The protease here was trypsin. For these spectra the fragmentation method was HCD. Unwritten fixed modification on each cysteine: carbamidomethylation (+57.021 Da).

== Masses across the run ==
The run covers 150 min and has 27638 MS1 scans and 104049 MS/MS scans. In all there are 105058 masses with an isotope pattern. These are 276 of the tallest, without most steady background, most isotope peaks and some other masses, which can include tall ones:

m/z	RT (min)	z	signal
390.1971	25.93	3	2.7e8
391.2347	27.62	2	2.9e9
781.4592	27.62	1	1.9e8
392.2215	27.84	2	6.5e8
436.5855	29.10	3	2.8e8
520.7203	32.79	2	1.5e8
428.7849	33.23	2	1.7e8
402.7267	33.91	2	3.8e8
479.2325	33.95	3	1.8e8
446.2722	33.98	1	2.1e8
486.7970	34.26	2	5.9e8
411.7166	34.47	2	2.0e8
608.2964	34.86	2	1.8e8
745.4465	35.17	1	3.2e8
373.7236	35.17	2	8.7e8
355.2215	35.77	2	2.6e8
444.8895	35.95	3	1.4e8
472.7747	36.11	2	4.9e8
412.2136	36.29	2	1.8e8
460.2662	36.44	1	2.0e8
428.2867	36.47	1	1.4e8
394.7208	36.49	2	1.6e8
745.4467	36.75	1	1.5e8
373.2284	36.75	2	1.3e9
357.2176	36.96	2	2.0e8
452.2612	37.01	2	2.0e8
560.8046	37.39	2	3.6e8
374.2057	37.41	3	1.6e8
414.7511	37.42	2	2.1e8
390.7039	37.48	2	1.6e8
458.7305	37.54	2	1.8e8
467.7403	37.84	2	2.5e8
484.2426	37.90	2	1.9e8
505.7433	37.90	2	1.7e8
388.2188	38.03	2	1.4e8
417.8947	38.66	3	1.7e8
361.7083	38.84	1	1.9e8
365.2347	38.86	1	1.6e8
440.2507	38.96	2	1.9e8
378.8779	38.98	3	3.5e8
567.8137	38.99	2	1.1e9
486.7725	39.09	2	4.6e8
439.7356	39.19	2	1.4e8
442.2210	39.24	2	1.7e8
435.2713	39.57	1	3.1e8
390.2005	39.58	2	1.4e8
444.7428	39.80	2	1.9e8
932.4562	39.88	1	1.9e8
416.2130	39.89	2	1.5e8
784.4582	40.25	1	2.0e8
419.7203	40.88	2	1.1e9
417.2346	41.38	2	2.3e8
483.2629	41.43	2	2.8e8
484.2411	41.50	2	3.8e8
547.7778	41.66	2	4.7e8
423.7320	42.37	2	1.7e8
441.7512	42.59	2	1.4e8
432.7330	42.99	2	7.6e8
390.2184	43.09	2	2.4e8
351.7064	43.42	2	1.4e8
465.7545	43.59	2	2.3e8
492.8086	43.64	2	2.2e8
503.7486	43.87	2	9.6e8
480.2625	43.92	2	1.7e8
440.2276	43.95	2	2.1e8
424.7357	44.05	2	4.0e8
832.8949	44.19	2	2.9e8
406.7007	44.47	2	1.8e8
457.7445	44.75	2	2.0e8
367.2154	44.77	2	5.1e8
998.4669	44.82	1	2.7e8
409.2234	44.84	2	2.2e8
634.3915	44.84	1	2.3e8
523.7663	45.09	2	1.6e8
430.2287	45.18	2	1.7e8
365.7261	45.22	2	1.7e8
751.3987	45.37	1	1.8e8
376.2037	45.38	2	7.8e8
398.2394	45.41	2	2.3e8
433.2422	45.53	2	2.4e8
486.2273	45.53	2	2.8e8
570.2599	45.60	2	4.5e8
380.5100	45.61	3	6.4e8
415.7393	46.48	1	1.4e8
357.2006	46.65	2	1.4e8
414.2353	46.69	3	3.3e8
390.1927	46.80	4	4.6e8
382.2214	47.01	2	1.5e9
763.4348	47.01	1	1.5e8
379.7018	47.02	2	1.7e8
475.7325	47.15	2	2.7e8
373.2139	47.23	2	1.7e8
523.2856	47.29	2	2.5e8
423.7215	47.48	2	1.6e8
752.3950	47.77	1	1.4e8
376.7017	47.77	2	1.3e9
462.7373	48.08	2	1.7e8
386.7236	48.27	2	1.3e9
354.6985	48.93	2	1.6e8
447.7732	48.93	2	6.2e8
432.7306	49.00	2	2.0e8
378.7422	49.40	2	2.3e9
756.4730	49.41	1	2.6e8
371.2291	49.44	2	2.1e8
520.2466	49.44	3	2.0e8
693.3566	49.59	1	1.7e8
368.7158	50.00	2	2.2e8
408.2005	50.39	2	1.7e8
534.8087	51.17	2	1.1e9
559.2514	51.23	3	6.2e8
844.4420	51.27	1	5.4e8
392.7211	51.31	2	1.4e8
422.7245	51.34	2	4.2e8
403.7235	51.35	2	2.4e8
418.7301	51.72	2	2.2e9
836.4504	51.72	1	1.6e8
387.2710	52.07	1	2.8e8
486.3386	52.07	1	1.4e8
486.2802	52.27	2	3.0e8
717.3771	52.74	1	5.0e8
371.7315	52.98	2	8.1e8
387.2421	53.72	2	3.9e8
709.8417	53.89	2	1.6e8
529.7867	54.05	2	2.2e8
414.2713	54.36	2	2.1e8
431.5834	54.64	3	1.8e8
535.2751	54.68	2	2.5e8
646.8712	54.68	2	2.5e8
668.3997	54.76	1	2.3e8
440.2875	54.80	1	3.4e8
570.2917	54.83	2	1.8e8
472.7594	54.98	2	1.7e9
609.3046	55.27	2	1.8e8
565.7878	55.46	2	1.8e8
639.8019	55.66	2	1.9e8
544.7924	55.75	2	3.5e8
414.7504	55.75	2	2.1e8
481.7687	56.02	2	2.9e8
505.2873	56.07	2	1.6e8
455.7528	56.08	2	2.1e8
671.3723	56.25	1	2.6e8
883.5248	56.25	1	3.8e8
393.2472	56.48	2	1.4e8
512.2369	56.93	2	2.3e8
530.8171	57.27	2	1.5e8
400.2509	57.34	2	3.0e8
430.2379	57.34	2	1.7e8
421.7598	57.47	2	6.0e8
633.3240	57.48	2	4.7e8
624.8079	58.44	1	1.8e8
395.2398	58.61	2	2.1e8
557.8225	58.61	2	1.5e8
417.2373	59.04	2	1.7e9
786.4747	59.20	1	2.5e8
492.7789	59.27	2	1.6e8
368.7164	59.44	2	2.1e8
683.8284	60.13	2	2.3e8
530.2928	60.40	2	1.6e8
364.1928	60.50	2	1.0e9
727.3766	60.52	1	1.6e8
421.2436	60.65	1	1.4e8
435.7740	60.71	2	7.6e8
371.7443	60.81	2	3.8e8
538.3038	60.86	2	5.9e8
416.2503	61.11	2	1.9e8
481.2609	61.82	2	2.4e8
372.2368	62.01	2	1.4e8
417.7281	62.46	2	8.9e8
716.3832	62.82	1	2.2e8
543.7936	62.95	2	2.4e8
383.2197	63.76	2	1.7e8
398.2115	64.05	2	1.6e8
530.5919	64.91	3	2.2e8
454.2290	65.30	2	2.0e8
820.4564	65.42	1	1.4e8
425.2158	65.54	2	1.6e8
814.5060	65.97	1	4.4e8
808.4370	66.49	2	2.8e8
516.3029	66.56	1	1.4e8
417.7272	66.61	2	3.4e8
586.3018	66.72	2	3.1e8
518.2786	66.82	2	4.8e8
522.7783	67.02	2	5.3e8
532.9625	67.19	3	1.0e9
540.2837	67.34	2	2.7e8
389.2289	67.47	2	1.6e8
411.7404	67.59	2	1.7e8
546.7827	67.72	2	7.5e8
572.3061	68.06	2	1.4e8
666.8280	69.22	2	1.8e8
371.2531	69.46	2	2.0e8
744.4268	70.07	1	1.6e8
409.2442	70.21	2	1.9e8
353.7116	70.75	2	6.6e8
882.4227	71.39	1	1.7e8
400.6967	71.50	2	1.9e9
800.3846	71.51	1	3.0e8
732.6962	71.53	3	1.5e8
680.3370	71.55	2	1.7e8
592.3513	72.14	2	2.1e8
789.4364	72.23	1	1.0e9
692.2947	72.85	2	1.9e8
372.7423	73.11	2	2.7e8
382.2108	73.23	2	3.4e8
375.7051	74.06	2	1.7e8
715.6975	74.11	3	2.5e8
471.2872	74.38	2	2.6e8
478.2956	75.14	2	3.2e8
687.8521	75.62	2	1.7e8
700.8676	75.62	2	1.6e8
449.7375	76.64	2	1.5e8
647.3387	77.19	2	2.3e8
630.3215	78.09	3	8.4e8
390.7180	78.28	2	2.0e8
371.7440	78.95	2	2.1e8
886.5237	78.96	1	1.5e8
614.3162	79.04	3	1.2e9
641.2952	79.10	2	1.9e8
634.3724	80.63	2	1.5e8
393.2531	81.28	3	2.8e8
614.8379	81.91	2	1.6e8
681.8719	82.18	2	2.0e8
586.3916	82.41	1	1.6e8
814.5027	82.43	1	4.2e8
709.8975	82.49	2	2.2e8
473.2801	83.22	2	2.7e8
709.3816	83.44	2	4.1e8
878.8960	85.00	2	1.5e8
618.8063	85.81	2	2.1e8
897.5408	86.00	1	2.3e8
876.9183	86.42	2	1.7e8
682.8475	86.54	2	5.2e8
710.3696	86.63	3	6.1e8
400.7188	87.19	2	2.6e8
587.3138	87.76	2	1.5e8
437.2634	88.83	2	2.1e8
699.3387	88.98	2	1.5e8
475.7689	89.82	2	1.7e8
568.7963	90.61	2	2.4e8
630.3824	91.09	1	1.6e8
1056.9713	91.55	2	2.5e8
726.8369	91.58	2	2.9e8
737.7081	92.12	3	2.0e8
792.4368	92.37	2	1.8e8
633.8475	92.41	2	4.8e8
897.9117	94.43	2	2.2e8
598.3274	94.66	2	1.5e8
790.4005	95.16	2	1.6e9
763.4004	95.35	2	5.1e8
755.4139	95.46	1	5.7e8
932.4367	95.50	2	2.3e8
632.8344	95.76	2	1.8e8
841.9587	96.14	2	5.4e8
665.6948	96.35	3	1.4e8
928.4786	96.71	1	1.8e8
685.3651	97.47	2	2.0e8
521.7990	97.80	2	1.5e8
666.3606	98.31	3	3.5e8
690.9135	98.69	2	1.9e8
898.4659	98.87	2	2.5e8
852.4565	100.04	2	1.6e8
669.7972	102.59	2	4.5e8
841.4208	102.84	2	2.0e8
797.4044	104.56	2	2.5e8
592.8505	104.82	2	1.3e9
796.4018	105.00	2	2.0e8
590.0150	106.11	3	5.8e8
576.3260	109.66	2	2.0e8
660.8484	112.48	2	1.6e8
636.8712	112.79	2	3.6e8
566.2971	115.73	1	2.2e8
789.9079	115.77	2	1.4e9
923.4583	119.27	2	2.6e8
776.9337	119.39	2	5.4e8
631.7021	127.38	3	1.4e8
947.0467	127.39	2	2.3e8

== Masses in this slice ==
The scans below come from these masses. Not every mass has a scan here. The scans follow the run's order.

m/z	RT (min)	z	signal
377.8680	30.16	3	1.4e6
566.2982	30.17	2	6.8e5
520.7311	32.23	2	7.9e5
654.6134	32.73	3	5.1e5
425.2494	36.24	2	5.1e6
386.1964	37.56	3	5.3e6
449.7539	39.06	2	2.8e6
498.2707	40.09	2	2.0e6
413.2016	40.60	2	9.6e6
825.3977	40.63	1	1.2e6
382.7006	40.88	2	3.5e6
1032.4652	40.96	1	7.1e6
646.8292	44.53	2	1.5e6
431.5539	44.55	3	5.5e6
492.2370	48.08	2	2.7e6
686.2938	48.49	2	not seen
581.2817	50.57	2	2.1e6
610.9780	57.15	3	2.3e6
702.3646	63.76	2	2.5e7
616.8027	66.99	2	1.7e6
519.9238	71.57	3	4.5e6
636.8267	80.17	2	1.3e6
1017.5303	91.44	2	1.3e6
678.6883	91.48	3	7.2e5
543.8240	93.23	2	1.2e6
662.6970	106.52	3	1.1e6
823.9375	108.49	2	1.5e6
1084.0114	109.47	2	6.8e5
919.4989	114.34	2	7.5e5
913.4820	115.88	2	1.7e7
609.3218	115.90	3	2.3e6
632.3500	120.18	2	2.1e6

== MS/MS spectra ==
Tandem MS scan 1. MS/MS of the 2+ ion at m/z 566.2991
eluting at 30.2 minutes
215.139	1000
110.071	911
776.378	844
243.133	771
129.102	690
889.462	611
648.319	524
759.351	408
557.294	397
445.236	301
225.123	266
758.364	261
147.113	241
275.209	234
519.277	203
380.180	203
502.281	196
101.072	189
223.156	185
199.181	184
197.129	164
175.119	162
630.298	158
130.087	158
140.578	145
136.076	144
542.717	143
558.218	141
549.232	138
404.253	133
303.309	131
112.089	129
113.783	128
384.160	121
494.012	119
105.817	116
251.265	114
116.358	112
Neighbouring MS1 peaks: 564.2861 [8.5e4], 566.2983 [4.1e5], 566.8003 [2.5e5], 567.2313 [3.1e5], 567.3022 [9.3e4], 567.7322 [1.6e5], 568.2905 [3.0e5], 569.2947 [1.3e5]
Possible peptides:
1. ELIQEDEKK | 99%
Peak identities: 147.11 [y1], 275.21 [y2], 404.25 [y3], 519.28 [y4], 648.32 [y5], 776.38 [y6], 889.46 [y7], 445.24 [y7++], 243.13 [b2], 129.10 [y1-H2O], 130.09 [y1-NH3], 758.36 [y6-H2O], 759.35 [y6-NH3], 380.18 [y6-NH3++], 225.12 [b2-H2O], 215.14 [a2], 557.29 [prec-H2O++], 101.07 [Imm-Q]

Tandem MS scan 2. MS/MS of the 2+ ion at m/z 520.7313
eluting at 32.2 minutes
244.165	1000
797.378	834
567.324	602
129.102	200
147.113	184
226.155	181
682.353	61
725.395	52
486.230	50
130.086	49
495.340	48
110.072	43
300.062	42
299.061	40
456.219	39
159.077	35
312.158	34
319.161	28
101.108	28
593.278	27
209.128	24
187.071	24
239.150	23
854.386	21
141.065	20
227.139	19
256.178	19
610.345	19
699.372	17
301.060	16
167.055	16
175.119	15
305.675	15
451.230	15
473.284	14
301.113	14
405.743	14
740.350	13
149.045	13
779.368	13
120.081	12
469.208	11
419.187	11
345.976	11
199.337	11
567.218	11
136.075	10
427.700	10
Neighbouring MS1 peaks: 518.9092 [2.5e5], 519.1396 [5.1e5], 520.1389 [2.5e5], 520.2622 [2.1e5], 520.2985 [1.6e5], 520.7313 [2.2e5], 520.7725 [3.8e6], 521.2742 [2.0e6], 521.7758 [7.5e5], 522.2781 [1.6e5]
Possible peptides:
1. GENFHHGDK | 90%
Peak identities: 147.11 [y1], 319.16 [y3], 456.22 [y4], 593.28 [y5], 740.35 [y6], 854.39 [y7], 427.70 [y7++], 187.07 [b2], 301.11 [b3], 129.10 [y1-H2O], 130.09 [y1-NH3], 419.19 [y7-NH3++], 159.08 [a2], 101.11 [Imm-K], 110.07 [Imm-H], 120.08 [Imm-F]

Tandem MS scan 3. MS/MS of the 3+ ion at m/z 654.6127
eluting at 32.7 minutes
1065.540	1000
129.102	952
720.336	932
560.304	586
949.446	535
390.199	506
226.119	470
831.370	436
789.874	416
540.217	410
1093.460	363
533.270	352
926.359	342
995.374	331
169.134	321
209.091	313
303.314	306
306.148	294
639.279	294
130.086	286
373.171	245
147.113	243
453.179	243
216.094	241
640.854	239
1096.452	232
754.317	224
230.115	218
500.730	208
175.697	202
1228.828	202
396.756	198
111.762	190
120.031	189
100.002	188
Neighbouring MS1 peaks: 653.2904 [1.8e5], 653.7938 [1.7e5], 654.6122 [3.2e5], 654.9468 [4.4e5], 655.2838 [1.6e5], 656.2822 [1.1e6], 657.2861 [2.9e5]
Possible peptides:
1. SGHGNSVDDGSTQCGINEK | 99%
Peak identities: 147.11 [y1], 390.20 [y3], 560.30 [y5], 720.34 [y6], 949.45 [y8], 453.18 [b5], 540.22 [b6], 639.28 [b7], 754.32 [b8], 926.36 [b10], 129.10 [y1-H2O], 130.09 [y1-NH3], 373.17 [y3-NH3], 831.37 [y7-NH3], 995.37 [b11-H2O], 230.12 [int. TQ]

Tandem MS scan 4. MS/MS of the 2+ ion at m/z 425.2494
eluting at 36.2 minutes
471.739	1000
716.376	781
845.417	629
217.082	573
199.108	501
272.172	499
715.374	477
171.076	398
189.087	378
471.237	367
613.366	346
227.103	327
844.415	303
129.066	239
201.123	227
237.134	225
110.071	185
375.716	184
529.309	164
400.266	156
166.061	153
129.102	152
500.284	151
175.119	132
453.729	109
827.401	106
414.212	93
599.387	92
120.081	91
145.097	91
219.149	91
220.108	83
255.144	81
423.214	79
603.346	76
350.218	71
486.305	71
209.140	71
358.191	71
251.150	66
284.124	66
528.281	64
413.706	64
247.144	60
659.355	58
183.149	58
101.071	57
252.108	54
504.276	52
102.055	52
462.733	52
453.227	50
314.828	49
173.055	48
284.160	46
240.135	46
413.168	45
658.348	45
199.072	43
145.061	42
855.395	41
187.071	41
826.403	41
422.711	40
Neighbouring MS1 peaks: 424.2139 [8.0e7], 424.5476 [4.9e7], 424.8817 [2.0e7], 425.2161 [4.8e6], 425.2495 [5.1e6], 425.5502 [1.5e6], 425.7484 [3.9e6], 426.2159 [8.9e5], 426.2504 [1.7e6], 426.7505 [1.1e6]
Possible peptides:
1. VHLVEPR | 98%
Peak identities: 175.12 [y1], 272.17 [y2], 500.28 [y4], 613.37 [y5], 375.72 [y6++], 237.13 [b2], 350.22 [b3], 255.14 [y2-NH3], 209.14 [a2], 102.06 [Imm-E], 110.07 [Imm-H]

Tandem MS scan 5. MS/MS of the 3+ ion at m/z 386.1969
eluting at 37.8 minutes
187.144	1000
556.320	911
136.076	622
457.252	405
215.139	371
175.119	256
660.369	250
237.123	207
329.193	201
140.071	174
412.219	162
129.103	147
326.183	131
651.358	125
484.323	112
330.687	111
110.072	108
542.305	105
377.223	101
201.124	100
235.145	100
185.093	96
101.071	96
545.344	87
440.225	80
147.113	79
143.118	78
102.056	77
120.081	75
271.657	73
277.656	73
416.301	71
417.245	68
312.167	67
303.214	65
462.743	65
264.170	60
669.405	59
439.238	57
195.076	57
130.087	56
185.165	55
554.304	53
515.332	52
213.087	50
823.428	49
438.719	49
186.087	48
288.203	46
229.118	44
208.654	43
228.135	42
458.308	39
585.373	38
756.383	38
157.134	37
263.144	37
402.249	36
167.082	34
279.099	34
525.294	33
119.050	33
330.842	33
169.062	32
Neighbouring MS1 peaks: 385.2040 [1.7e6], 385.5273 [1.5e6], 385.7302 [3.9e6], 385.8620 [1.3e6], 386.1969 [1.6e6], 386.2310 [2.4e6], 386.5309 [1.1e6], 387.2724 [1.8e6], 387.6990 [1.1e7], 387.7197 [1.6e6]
Possible peptides:
1. YVENPHIER | 99%
Peak identities: 175.12 [y1], 417.25 [y3], 554.30 [y4], 277.66 [y4++], 651.36 [y5], 326.18 [y5++], 438.72 [y7-H2O++], 235.15 [a2], 102.06 [Imm-E], 110.07 [Imm-H], 136.08 [Imm-Y]

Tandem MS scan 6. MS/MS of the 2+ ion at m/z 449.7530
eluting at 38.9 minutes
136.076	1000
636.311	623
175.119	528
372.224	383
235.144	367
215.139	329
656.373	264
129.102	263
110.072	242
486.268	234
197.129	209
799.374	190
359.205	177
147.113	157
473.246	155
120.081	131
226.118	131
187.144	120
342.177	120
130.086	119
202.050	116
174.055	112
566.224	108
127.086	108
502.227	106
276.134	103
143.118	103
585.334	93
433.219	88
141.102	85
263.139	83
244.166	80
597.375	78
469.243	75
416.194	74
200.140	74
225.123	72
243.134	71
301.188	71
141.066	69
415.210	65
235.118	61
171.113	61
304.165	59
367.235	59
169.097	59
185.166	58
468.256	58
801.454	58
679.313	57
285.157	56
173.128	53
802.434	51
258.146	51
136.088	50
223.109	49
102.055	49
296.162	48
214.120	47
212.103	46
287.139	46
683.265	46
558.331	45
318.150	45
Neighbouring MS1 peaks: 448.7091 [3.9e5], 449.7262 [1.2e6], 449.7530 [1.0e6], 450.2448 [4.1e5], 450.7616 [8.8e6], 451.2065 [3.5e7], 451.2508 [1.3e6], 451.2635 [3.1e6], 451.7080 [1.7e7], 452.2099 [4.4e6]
Possible peptides:
1. ELAVNPQK | 99%
Peak identities: 147.11 [y1], 372.22 [y3], 486.27 [y4], 585.33 [y5], 656.37 [y6], 243.13 [b2], 129.10 [y1-H2O], 130.09 [y1-NH3], 258.15 [y2-NH3], 468.26 [y4-H2O], 469.24 [y4-NH3], 225.12 [b2-H2O], 296.16 [b3-H2O], 102.06 [a1], 215.14 [a2], 285.16 [int. AVN]

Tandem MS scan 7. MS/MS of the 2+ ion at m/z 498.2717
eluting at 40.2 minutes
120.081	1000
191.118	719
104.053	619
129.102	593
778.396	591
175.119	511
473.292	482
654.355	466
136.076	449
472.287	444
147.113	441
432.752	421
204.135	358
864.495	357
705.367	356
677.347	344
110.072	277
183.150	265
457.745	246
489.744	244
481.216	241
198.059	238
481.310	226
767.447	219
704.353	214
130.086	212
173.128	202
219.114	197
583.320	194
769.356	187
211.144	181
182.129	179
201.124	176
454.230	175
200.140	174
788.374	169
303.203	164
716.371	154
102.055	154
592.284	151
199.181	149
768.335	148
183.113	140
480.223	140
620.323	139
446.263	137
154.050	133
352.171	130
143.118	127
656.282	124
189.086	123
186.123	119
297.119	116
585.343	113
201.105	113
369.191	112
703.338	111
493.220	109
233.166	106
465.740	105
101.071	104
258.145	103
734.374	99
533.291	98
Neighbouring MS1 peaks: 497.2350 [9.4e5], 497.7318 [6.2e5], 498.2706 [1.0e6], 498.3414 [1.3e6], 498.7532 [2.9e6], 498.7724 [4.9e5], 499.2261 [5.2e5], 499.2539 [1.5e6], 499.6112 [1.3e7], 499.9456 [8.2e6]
Possible peptides:
1. MPIAHGIEK | 99%
Peak identities: 147.11 [y1], 446.26 [y4], 583.32 [y5], 654.36 [y6], 767.45 [y7], 864.50 [y8], 432.75 [y8++], 129.10 [y1-H2O], 130.09 [y1-NH3], 258.15 [y2-H2O], 201.11 [a2], 102.06 [Imm-E], 104.05 [Imm-M], 110.07 [Imm-H]

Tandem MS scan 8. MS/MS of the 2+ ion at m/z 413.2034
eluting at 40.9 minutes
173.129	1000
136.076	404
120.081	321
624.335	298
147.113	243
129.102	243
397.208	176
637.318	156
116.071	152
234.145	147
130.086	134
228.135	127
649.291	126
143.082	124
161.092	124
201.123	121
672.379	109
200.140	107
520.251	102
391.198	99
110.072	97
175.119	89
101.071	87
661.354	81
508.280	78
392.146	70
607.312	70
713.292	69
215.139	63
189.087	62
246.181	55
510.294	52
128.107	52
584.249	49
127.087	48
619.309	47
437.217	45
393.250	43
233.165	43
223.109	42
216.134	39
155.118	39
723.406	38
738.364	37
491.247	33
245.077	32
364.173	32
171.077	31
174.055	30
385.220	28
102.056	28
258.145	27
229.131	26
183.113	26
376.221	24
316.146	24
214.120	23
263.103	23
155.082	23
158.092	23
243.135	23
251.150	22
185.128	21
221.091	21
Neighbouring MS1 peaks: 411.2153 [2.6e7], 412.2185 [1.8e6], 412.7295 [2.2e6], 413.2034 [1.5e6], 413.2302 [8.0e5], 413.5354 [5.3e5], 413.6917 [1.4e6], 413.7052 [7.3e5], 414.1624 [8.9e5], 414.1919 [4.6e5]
Possible peptides:
1. STEDFVK | 99%
Peak identities: 147.11 [y1], 246.18 [y2], 393.25 [y3], 508.28 [y4], 637.32 [y5], 738.36 [y6], 189.09 [b2], 129.10 [y1-H2O], 130.09 [y1-NH3], 376.22 [y3-NH3], 491.25 [y4-NH3], 619.31 [y5-H2O], 171.08 [b2-H2O], 161.09 [a2], 392.15 [int. EDF], 102.06 [Imm-E], 120.08 [Imm-F]

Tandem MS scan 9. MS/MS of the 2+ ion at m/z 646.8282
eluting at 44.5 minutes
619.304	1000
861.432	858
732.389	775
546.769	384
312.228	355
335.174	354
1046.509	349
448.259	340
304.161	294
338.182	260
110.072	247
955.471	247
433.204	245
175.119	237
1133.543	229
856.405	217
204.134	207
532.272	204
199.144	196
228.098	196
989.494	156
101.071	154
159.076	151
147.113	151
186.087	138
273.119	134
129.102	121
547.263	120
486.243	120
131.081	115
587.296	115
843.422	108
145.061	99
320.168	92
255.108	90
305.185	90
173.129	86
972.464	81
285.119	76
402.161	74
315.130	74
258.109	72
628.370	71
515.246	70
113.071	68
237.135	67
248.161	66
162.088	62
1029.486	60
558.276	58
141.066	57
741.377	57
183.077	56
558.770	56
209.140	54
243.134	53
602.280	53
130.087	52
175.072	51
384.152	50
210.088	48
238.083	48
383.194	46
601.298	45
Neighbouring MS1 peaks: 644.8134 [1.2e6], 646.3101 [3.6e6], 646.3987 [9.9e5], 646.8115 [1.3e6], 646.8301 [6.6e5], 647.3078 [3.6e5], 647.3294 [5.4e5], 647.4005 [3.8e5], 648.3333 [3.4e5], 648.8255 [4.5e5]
Possible peptides:
1. SLHVDTYGTATK | 99%
Peak identities: 147.11 [y1], 248.16 [y2], 741.38 [y7], 856.41 [y8], 955.47 [y9], 546.77 [y10++], 338.18 [b3], 129.10 [y1-H2O], 130.09 [y1-NH3], 173.13 [a2], 110.07 [Imm-H]

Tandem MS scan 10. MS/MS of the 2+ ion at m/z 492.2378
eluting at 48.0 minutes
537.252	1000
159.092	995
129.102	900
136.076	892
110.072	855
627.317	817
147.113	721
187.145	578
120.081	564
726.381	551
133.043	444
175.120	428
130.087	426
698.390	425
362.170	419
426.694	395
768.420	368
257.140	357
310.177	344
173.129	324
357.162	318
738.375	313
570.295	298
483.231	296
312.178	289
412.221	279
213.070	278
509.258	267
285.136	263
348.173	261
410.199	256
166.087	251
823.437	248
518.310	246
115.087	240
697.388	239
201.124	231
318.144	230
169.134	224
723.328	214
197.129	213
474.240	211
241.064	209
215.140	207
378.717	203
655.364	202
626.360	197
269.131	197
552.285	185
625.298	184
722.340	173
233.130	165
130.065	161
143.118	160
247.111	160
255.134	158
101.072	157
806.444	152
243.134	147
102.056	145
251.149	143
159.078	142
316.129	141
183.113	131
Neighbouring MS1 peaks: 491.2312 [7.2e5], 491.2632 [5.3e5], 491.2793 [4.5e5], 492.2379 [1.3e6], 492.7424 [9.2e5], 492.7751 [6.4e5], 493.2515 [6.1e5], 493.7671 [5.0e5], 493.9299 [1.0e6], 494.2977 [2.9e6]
Possible peptides:
1. CPVGPYYK | 99%
Peak identities: 147.11 [y1], 310.18 [y2], 570.30 [y4], 627.32 [y5], 726.38 [y6], 823.44 [y7], 412.22 [y7++], 357.16 [b3], 129.10 [y1-H2O], 130.09 [y1-NH3], 552.29 [y4-H2O], 133.04 [a1], 483.23 [prec-H2O++], 318.14 [int. GPY], 136.08 [Imm-Y]

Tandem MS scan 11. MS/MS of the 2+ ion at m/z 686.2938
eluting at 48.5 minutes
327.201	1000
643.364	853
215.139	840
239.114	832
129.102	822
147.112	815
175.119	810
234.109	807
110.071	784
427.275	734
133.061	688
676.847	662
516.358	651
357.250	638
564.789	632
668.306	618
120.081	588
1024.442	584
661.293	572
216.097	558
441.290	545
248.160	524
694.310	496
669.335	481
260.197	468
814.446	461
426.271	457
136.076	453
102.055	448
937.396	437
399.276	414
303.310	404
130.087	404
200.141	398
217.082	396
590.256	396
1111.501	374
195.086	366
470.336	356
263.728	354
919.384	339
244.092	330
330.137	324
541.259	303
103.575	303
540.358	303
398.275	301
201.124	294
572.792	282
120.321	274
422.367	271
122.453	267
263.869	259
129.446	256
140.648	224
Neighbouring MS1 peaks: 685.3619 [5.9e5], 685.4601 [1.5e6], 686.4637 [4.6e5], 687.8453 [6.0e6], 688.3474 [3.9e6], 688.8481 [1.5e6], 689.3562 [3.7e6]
Possible peptides:
1. THSTYAFESNTN | 99%
Peak identities: 133.06 [y1], 234.11 [y2], 239.11 [b2], 590.26 [b5], 661.29 [b6], 937.40 [b8], 1024.44 [b9], 216.10 [y2-H2O], 217.08 [y2-NH3], 330.14 [y3-H2O], 919.38 [b8-H2O], 102.06 [Imm-E], 110.07 [Imm-H], 120.08 [Imm-F], 136.08 [Imm-Y]

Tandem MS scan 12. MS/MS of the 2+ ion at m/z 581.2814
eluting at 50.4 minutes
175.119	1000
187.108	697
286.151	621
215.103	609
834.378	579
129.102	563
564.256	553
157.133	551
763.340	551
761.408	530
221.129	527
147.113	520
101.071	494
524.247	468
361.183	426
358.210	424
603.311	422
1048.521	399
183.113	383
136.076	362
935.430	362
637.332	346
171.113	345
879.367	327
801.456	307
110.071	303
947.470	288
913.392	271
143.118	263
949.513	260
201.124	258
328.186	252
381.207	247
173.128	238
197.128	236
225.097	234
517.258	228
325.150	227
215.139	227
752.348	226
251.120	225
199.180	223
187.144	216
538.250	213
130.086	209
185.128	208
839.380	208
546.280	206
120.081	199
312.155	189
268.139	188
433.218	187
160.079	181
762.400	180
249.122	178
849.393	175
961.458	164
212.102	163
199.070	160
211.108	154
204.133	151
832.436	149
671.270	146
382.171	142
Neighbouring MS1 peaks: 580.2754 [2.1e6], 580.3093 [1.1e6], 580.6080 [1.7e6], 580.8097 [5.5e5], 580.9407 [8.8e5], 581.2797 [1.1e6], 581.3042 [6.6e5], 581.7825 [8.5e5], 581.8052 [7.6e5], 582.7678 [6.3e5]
Possible peptides:
1. DVLACGPTGSGK | 99%
Peak identities: 147.11 [y1], 204.13 [y2], 546.28 [y6], 603.31 [y7], 763.34 [y8], 382.17 [y8++], 834.38 [y9], 947.47 [y10], 215.10 [b2], 328.19 [b3], 129.10 [y1-H2O], 130.09 [y1-NH3], 381.21 [b4-H2O], 187.11 [a2]

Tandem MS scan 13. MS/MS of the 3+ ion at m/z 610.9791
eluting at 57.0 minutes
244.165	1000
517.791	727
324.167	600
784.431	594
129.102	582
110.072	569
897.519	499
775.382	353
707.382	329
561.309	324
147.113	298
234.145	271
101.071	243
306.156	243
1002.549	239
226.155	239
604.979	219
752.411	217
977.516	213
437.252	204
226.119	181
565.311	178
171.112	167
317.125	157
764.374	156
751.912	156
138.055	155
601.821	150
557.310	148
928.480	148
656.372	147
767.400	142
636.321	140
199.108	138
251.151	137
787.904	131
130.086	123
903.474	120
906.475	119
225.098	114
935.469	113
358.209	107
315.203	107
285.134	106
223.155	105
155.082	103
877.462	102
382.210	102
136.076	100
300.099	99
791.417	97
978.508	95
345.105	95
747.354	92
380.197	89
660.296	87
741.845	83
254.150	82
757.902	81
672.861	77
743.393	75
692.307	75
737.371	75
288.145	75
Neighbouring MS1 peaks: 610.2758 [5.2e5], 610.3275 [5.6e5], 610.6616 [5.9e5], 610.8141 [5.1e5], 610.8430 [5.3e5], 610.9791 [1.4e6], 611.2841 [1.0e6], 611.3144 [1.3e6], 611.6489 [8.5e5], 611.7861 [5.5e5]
Possible peptides:
1. QQTESDRDGISPSVLAK | 90%
Peak identities: 147.11 [y1], 672.86 [y13++], 737.37 [y14++], 787.90 [y15++], 129.10 [y1-H2O], 130.09 [y1-NH3], 692.31 [b13-H2O++], 741.85 [b14-H2O++], 101.07 [a1], 604.98 [prec-H2O+++]
Likely also present: DDNLQDLSSSK, 2+, precursor 611.29. Ions: 234.15 [y2], 345.11 [b3], 636.32 [y6], 764.37 [y7], 877.46 [y8]

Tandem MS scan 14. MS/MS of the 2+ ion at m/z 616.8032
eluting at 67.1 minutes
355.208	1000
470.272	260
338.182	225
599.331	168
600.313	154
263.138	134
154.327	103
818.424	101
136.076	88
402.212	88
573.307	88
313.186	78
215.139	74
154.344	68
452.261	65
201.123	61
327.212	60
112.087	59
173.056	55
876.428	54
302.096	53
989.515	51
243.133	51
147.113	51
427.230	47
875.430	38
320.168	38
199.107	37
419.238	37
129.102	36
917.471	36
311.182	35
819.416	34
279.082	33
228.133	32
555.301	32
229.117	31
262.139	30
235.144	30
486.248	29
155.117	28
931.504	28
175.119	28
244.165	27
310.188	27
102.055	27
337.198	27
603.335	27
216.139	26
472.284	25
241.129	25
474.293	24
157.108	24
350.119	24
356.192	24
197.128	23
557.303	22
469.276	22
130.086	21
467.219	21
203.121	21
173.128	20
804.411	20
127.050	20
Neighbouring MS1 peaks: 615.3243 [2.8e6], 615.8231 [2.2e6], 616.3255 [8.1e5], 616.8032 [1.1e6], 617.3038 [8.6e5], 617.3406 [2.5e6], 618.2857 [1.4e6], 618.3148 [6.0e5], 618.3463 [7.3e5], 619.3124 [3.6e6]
Possible peptides:
1. GDELSQELVDK | 90%
Peak identities: 147.11 [y1], 262.14 [y2], 474.29 [y4], 603.34 [y5], 818.42 [y7], 931.50 [y8], 173.06 [b2], 302.10 [b3], 129.10 [y1-H2O], 130.09 [y1-NH3], 102.06 [Imm-E]

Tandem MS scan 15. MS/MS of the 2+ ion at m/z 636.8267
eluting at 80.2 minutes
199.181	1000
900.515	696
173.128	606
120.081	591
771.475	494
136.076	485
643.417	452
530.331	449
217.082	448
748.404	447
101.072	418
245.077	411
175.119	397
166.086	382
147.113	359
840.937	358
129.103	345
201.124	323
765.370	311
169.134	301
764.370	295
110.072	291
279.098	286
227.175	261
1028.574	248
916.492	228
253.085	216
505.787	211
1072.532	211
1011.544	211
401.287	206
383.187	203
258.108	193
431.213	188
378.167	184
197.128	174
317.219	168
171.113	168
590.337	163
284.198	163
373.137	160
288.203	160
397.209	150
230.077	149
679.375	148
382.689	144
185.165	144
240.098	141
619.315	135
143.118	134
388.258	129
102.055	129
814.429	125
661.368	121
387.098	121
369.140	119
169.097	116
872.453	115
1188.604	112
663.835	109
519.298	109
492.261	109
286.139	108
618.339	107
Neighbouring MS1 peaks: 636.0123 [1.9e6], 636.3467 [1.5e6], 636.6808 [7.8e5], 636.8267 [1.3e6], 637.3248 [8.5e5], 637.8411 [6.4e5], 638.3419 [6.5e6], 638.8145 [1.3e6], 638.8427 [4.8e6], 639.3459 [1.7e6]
Possible peptides:
1. DEQEQIELIR | 99%
Peak identities: 175.12 [y1], 288.20 [y2], 401.29 [y3], 530.33 [y4], 643.42 [y5], 771.48 [y6], 900.52 [y7], 1028.57 [y8], 245.08 [b2], 373.14 [b3], 1011.54 [y8-NH3], 505.79 [y8-H2O++], 217.08 [a2], 101.07 [Imm-Q], 102.06 [Imm-E]

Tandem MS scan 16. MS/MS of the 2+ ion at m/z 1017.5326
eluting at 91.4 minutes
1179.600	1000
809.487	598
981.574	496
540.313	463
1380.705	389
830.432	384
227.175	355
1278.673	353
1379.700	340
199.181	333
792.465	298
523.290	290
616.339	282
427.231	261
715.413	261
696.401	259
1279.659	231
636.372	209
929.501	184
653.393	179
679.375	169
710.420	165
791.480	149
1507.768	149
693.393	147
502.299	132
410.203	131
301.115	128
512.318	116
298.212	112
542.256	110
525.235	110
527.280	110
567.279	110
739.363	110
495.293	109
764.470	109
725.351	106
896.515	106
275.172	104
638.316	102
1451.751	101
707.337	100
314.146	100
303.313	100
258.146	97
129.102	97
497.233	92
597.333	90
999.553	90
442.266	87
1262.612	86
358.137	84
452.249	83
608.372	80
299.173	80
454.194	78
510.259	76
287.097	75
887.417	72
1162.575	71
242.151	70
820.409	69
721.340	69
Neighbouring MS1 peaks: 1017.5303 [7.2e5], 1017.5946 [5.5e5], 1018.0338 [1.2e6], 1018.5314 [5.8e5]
Possible peptides:
1. LLANDGATVYSVDVNNIQK | 99%
Peak identities: 275.17 [y2], 502.30 [y4], 616.34 [y5], 715.41 [y6], 830.43 [y7], 929.50 [y8], 1179.60 [y10], 1278.67 [y11], 1379.70 [y12], 1507.77 [y14], 227.18 [b2], 298.21 [b3], 527.28 [b5], 129.10 [y1-H2O], 258.15 [y2-NH3], 1162.58 [y10-NH3], 510.26 [b5-NH3], 567.28 [b6-NH3], 638.32 [b7-NH3], 739.36 [b8-NH3], 199.18 [a2], 287.10 [int. NDG], 299.17 [int. LAN], 301.12 [int. AND], 358.14 [int. ANDG], 1380.71 [y12 13C]

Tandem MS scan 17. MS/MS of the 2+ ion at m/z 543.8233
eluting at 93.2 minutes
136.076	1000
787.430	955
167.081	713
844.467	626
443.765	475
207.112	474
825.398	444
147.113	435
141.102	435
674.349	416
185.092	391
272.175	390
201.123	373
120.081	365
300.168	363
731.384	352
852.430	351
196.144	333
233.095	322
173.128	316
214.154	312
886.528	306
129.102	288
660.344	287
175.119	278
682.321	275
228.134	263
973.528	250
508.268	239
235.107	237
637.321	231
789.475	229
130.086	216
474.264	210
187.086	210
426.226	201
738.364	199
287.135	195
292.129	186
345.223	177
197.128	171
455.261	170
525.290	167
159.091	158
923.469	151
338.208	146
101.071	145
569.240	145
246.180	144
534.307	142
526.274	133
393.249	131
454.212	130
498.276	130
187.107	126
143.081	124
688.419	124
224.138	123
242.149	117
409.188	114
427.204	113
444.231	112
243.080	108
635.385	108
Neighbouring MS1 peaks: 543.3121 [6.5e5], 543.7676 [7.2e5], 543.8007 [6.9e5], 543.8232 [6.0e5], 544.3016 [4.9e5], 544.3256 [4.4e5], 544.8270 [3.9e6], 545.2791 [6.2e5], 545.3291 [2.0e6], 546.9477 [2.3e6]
Possible peptides:
1. ISPTDISLLK | 90%
Peak identities: 147.11 [y1], 688.42 [y6], 789.48 [y7], 886.53 [y8], 443.77 [y8++], 201.12 [b2], 129.10 [y1-H2O], 130.09 [y1-NH3], 173.13 [a2]

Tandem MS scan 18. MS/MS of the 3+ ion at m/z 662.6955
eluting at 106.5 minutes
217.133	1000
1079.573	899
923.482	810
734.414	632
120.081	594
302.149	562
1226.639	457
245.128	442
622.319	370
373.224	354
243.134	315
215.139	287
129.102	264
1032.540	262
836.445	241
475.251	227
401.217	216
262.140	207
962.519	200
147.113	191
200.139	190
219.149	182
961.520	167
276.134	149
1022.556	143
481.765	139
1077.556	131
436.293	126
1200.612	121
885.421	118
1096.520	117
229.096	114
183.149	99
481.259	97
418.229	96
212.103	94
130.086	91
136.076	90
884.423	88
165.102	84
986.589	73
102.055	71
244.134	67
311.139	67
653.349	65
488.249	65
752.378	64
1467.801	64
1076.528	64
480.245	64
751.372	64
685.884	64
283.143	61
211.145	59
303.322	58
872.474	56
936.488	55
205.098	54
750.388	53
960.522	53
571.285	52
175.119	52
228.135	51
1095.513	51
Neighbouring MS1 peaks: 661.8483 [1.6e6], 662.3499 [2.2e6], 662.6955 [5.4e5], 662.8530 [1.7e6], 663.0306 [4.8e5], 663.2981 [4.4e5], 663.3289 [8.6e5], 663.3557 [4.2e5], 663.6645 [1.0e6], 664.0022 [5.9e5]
Possible peptides:
1. IEFQPPLKPVIQDAFDK picked at isotope +1 | 90%
2. IEFQ(deam)PPLKPVIQDAFDK | 5%
Peak identities for the first candidate: 147.11 [y1], 262.14 [y2], 480.25 [y4], 1032.54 [y9], 685.88 [y12++], 734.41 [y13++], 936.49 [y16++], 243.13 [b2], 129.10 [y1-H2O], 130.09 [y1-NH3], 215.14 [a2], 436.29 [int. PPLK], 102.06 [Imm-E], 120.08 [Imm-F]

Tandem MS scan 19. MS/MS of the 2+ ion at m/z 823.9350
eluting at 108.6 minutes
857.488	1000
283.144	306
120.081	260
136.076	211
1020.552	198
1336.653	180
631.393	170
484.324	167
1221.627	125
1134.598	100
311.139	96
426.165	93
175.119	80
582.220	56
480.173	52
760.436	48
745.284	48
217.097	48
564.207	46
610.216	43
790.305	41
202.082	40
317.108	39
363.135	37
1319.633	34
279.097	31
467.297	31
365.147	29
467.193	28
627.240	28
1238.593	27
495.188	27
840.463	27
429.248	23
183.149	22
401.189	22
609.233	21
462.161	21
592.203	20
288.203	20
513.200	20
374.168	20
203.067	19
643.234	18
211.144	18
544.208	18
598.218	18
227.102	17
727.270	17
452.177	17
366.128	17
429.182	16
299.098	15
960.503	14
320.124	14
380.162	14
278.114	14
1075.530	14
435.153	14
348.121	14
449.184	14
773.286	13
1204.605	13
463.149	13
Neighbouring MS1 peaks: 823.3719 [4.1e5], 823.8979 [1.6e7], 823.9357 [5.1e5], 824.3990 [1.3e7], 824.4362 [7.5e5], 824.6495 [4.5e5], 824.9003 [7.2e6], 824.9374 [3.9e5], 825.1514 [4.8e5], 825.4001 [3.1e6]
Possible peptides:
1. VVPLYDTVVEIDER | 60%
2. other | 40%
Peak identities: 175.12 [y1], 960.50 [y8], 1075.53 [y9], 1238.59 [y10], 136.08 [Imm-Y]

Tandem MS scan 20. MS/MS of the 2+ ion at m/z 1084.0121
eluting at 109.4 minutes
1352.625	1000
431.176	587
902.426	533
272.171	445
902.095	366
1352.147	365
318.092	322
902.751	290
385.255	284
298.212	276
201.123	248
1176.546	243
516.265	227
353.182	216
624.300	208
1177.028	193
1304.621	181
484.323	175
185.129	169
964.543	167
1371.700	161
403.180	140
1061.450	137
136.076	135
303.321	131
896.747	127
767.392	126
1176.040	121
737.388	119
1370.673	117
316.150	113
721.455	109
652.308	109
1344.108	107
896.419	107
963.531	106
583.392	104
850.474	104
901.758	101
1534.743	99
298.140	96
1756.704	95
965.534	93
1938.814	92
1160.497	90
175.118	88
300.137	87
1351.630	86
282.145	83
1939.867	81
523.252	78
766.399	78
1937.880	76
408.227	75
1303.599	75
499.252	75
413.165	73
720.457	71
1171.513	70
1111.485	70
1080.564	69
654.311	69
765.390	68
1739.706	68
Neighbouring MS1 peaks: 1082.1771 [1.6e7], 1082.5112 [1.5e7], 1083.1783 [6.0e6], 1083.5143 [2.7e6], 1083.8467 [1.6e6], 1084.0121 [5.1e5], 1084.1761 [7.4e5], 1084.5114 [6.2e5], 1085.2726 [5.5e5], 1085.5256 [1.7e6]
Possible peptides:
1. ALLLCDENNNCLLTDNFK | 99%
Peak identities: 408.23 [y3], 523.25 [y4], 624.30 [y5], 737.39 [y6], 850.47 [y7], 1352.63 [y11], 1756.70 [y14], 185.13 [b2], 298.21 [b3], 1739.71 [y14-NH3]

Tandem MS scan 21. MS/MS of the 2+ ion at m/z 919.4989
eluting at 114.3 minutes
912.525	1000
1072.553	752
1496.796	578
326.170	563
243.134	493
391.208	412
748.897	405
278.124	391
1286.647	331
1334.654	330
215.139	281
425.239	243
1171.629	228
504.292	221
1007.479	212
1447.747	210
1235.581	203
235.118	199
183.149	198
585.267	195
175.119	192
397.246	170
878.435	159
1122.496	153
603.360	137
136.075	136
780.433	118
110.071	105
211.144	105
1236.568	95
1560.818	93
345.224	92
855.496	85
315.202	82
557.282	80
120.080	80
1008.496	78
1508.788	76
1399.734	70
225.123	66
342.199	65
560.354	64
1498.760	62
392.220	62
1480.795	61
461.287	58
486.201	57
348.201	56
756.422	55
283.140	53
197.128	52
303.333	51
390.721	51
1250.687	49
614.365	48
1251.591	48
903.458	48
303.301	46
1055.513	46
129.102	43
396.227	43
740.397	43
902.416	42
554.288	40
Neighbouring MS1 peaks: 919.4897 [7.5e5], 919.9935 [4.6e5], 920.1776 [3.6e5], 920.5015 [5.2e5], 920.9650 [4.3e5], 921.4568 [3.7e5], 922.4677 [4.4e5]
Possible peptides:
1. ELVPLDVCPSGNIVGIR | 99%
Peak identities: 175.12 [y1], 345.22 [y3], 912.53 [y9], 1072.55 [y10], 1171.63 [y11], 1286.65 [y12], 1399.73 [y13], 1496.80 [y14], 748.90 [y14++], 243.13 [b2], 342.20 [b3], 225.12 [b2-H2O], 215.14 [a2], 183.15 [int. PL-CO], 197.13 [int. VP], 211.14 [int. PL], 326.17 [int. PLD], 425.24 [int. VPLD], 585.27 [int. PLDVC]

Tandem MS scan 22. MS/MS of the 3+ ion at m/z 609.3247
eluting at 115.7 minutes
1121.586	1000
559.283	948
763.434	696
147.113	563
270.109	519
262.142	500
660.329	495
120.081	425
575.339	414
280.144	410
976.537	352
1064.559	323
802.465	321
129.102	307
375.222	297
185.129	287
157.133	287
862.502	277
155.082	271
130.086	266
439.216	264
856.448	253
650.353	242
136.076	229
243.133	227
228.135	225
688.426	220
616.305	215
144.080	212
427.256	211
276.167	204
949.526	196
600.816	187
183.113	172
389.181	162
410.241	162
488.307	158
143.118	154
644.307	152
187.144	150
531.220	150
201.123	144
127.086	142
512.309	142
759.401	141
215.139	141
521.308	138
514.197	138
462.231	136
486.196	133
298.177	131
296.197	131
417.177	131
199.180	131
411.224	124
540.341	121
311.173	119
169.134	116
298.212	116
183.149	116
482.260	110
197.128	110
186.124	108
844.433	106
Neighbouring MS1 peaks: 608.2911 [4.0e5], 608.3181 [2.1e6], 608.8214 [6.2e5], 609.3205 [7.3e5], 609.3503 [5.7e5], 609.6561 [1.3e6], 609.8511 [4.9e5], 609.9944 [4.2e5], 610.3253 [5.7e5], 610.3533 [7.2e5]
Possible peptides:
1. ALLELLDDSPVTPGETR | 99%
Peak identities: 276.17 [y2], 462.23 [y4], 559.28 [y5], 280.14 [y5++], 660.33 [y6], 759.40 [y7], 856.45 [y8], 185.13 [b2], 298.21 [b3], 427.26 [b4], 540.34 [b5], 157.13 [a2], 298.18 [int. PVT]

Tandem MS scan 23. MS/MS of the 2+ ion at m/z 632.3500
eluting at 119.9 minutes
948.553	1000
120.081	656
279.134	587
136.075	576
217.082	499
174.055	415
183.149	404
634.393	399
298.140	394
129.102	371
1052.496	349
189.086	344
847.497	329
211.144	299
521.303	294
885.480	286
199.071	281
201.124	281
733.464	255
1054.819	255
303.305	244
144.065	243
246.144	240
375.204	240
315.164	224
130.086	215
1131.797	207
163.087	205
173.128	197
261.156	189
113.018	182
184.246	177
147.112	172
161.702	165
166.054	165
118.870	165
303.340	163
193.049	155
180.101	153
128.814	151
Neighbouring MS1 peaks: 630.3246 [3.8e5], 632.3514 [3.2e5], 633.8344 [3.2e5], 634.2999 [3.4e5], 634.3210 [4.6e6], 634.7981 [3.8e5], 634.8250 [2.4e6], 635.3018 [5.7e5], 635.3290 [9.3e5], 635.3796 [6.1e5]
Possible peptides:
1. DTVTNVLNFIK | 99%
Peak identities: 147.11 [y1], 521.30 [y4], 634.39 [y5], 733.46 [y6], 847.50 [y7], 948.55 [y8], 217.08 [b2], 129.10 [y1-H2O], 130.09 [y1-NH3], 199.07 [b2-H2O], 298.14 [b3-H2O], 189.09 [a2], 315.16 [int. VTN], 375.20 [int. LNF], 120.08 [Imm-F]

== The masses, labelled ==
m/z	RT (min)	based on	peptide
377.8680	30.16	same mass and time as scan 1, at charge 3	ELIQEDEKK
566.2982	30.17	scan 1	ELIQEDEKK
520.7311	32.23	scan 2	GENFHHGDK
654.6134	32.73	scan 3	SGHGNSVDDGSTQCGINEK
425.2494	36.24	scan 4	VHLVEPR
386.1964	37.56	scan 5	YVENPHIER
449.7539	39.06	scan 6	ELAVNPQK
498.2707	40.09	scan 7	MPIAHGIEK
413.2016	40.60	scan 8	STEDFVK
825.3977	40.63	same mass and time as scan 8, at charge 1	STEDFVK
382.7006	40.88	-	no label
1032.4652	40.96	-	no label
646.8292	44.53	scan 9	SLHVDTYGTATK
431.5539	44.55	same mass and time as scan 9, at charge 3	SLHVDTYGTATK
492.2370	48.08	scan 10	CPVGPYYK
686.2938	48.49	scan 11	THSTYAFESNTN
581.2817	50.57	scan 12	DVLACGPTGSGK
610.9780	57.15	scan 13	QQTESDRDGISPSVLAK
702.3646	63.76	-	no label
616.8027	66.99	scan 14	GDELSQELVDK
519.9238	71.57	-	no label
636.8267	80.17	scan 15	DEQEQIELIR
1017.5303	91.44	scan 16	LLANDGATVYSVDVNNIQK
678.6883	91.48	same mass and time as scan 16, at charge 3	LLANDGATVYSVDVNNIQK
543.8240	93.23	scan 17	ISPTDISLLK
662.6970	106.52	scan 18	IEFQPPLKPVIQDAFDK picked at isotope +1
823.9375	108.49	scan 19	VVPLYDTVVEIDER (uncertain)
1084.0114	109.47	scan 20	ALLLCDENNNCLLTDNFK
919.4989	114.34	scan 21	ELVPLDVCPSGNIVGIR
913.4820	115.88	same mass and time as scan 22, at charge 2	ALLELLDDSPVTPGETR
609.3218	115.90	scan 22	ALLELLDDSPVTPGETR
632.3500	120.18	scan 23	DTVTNVLNFIK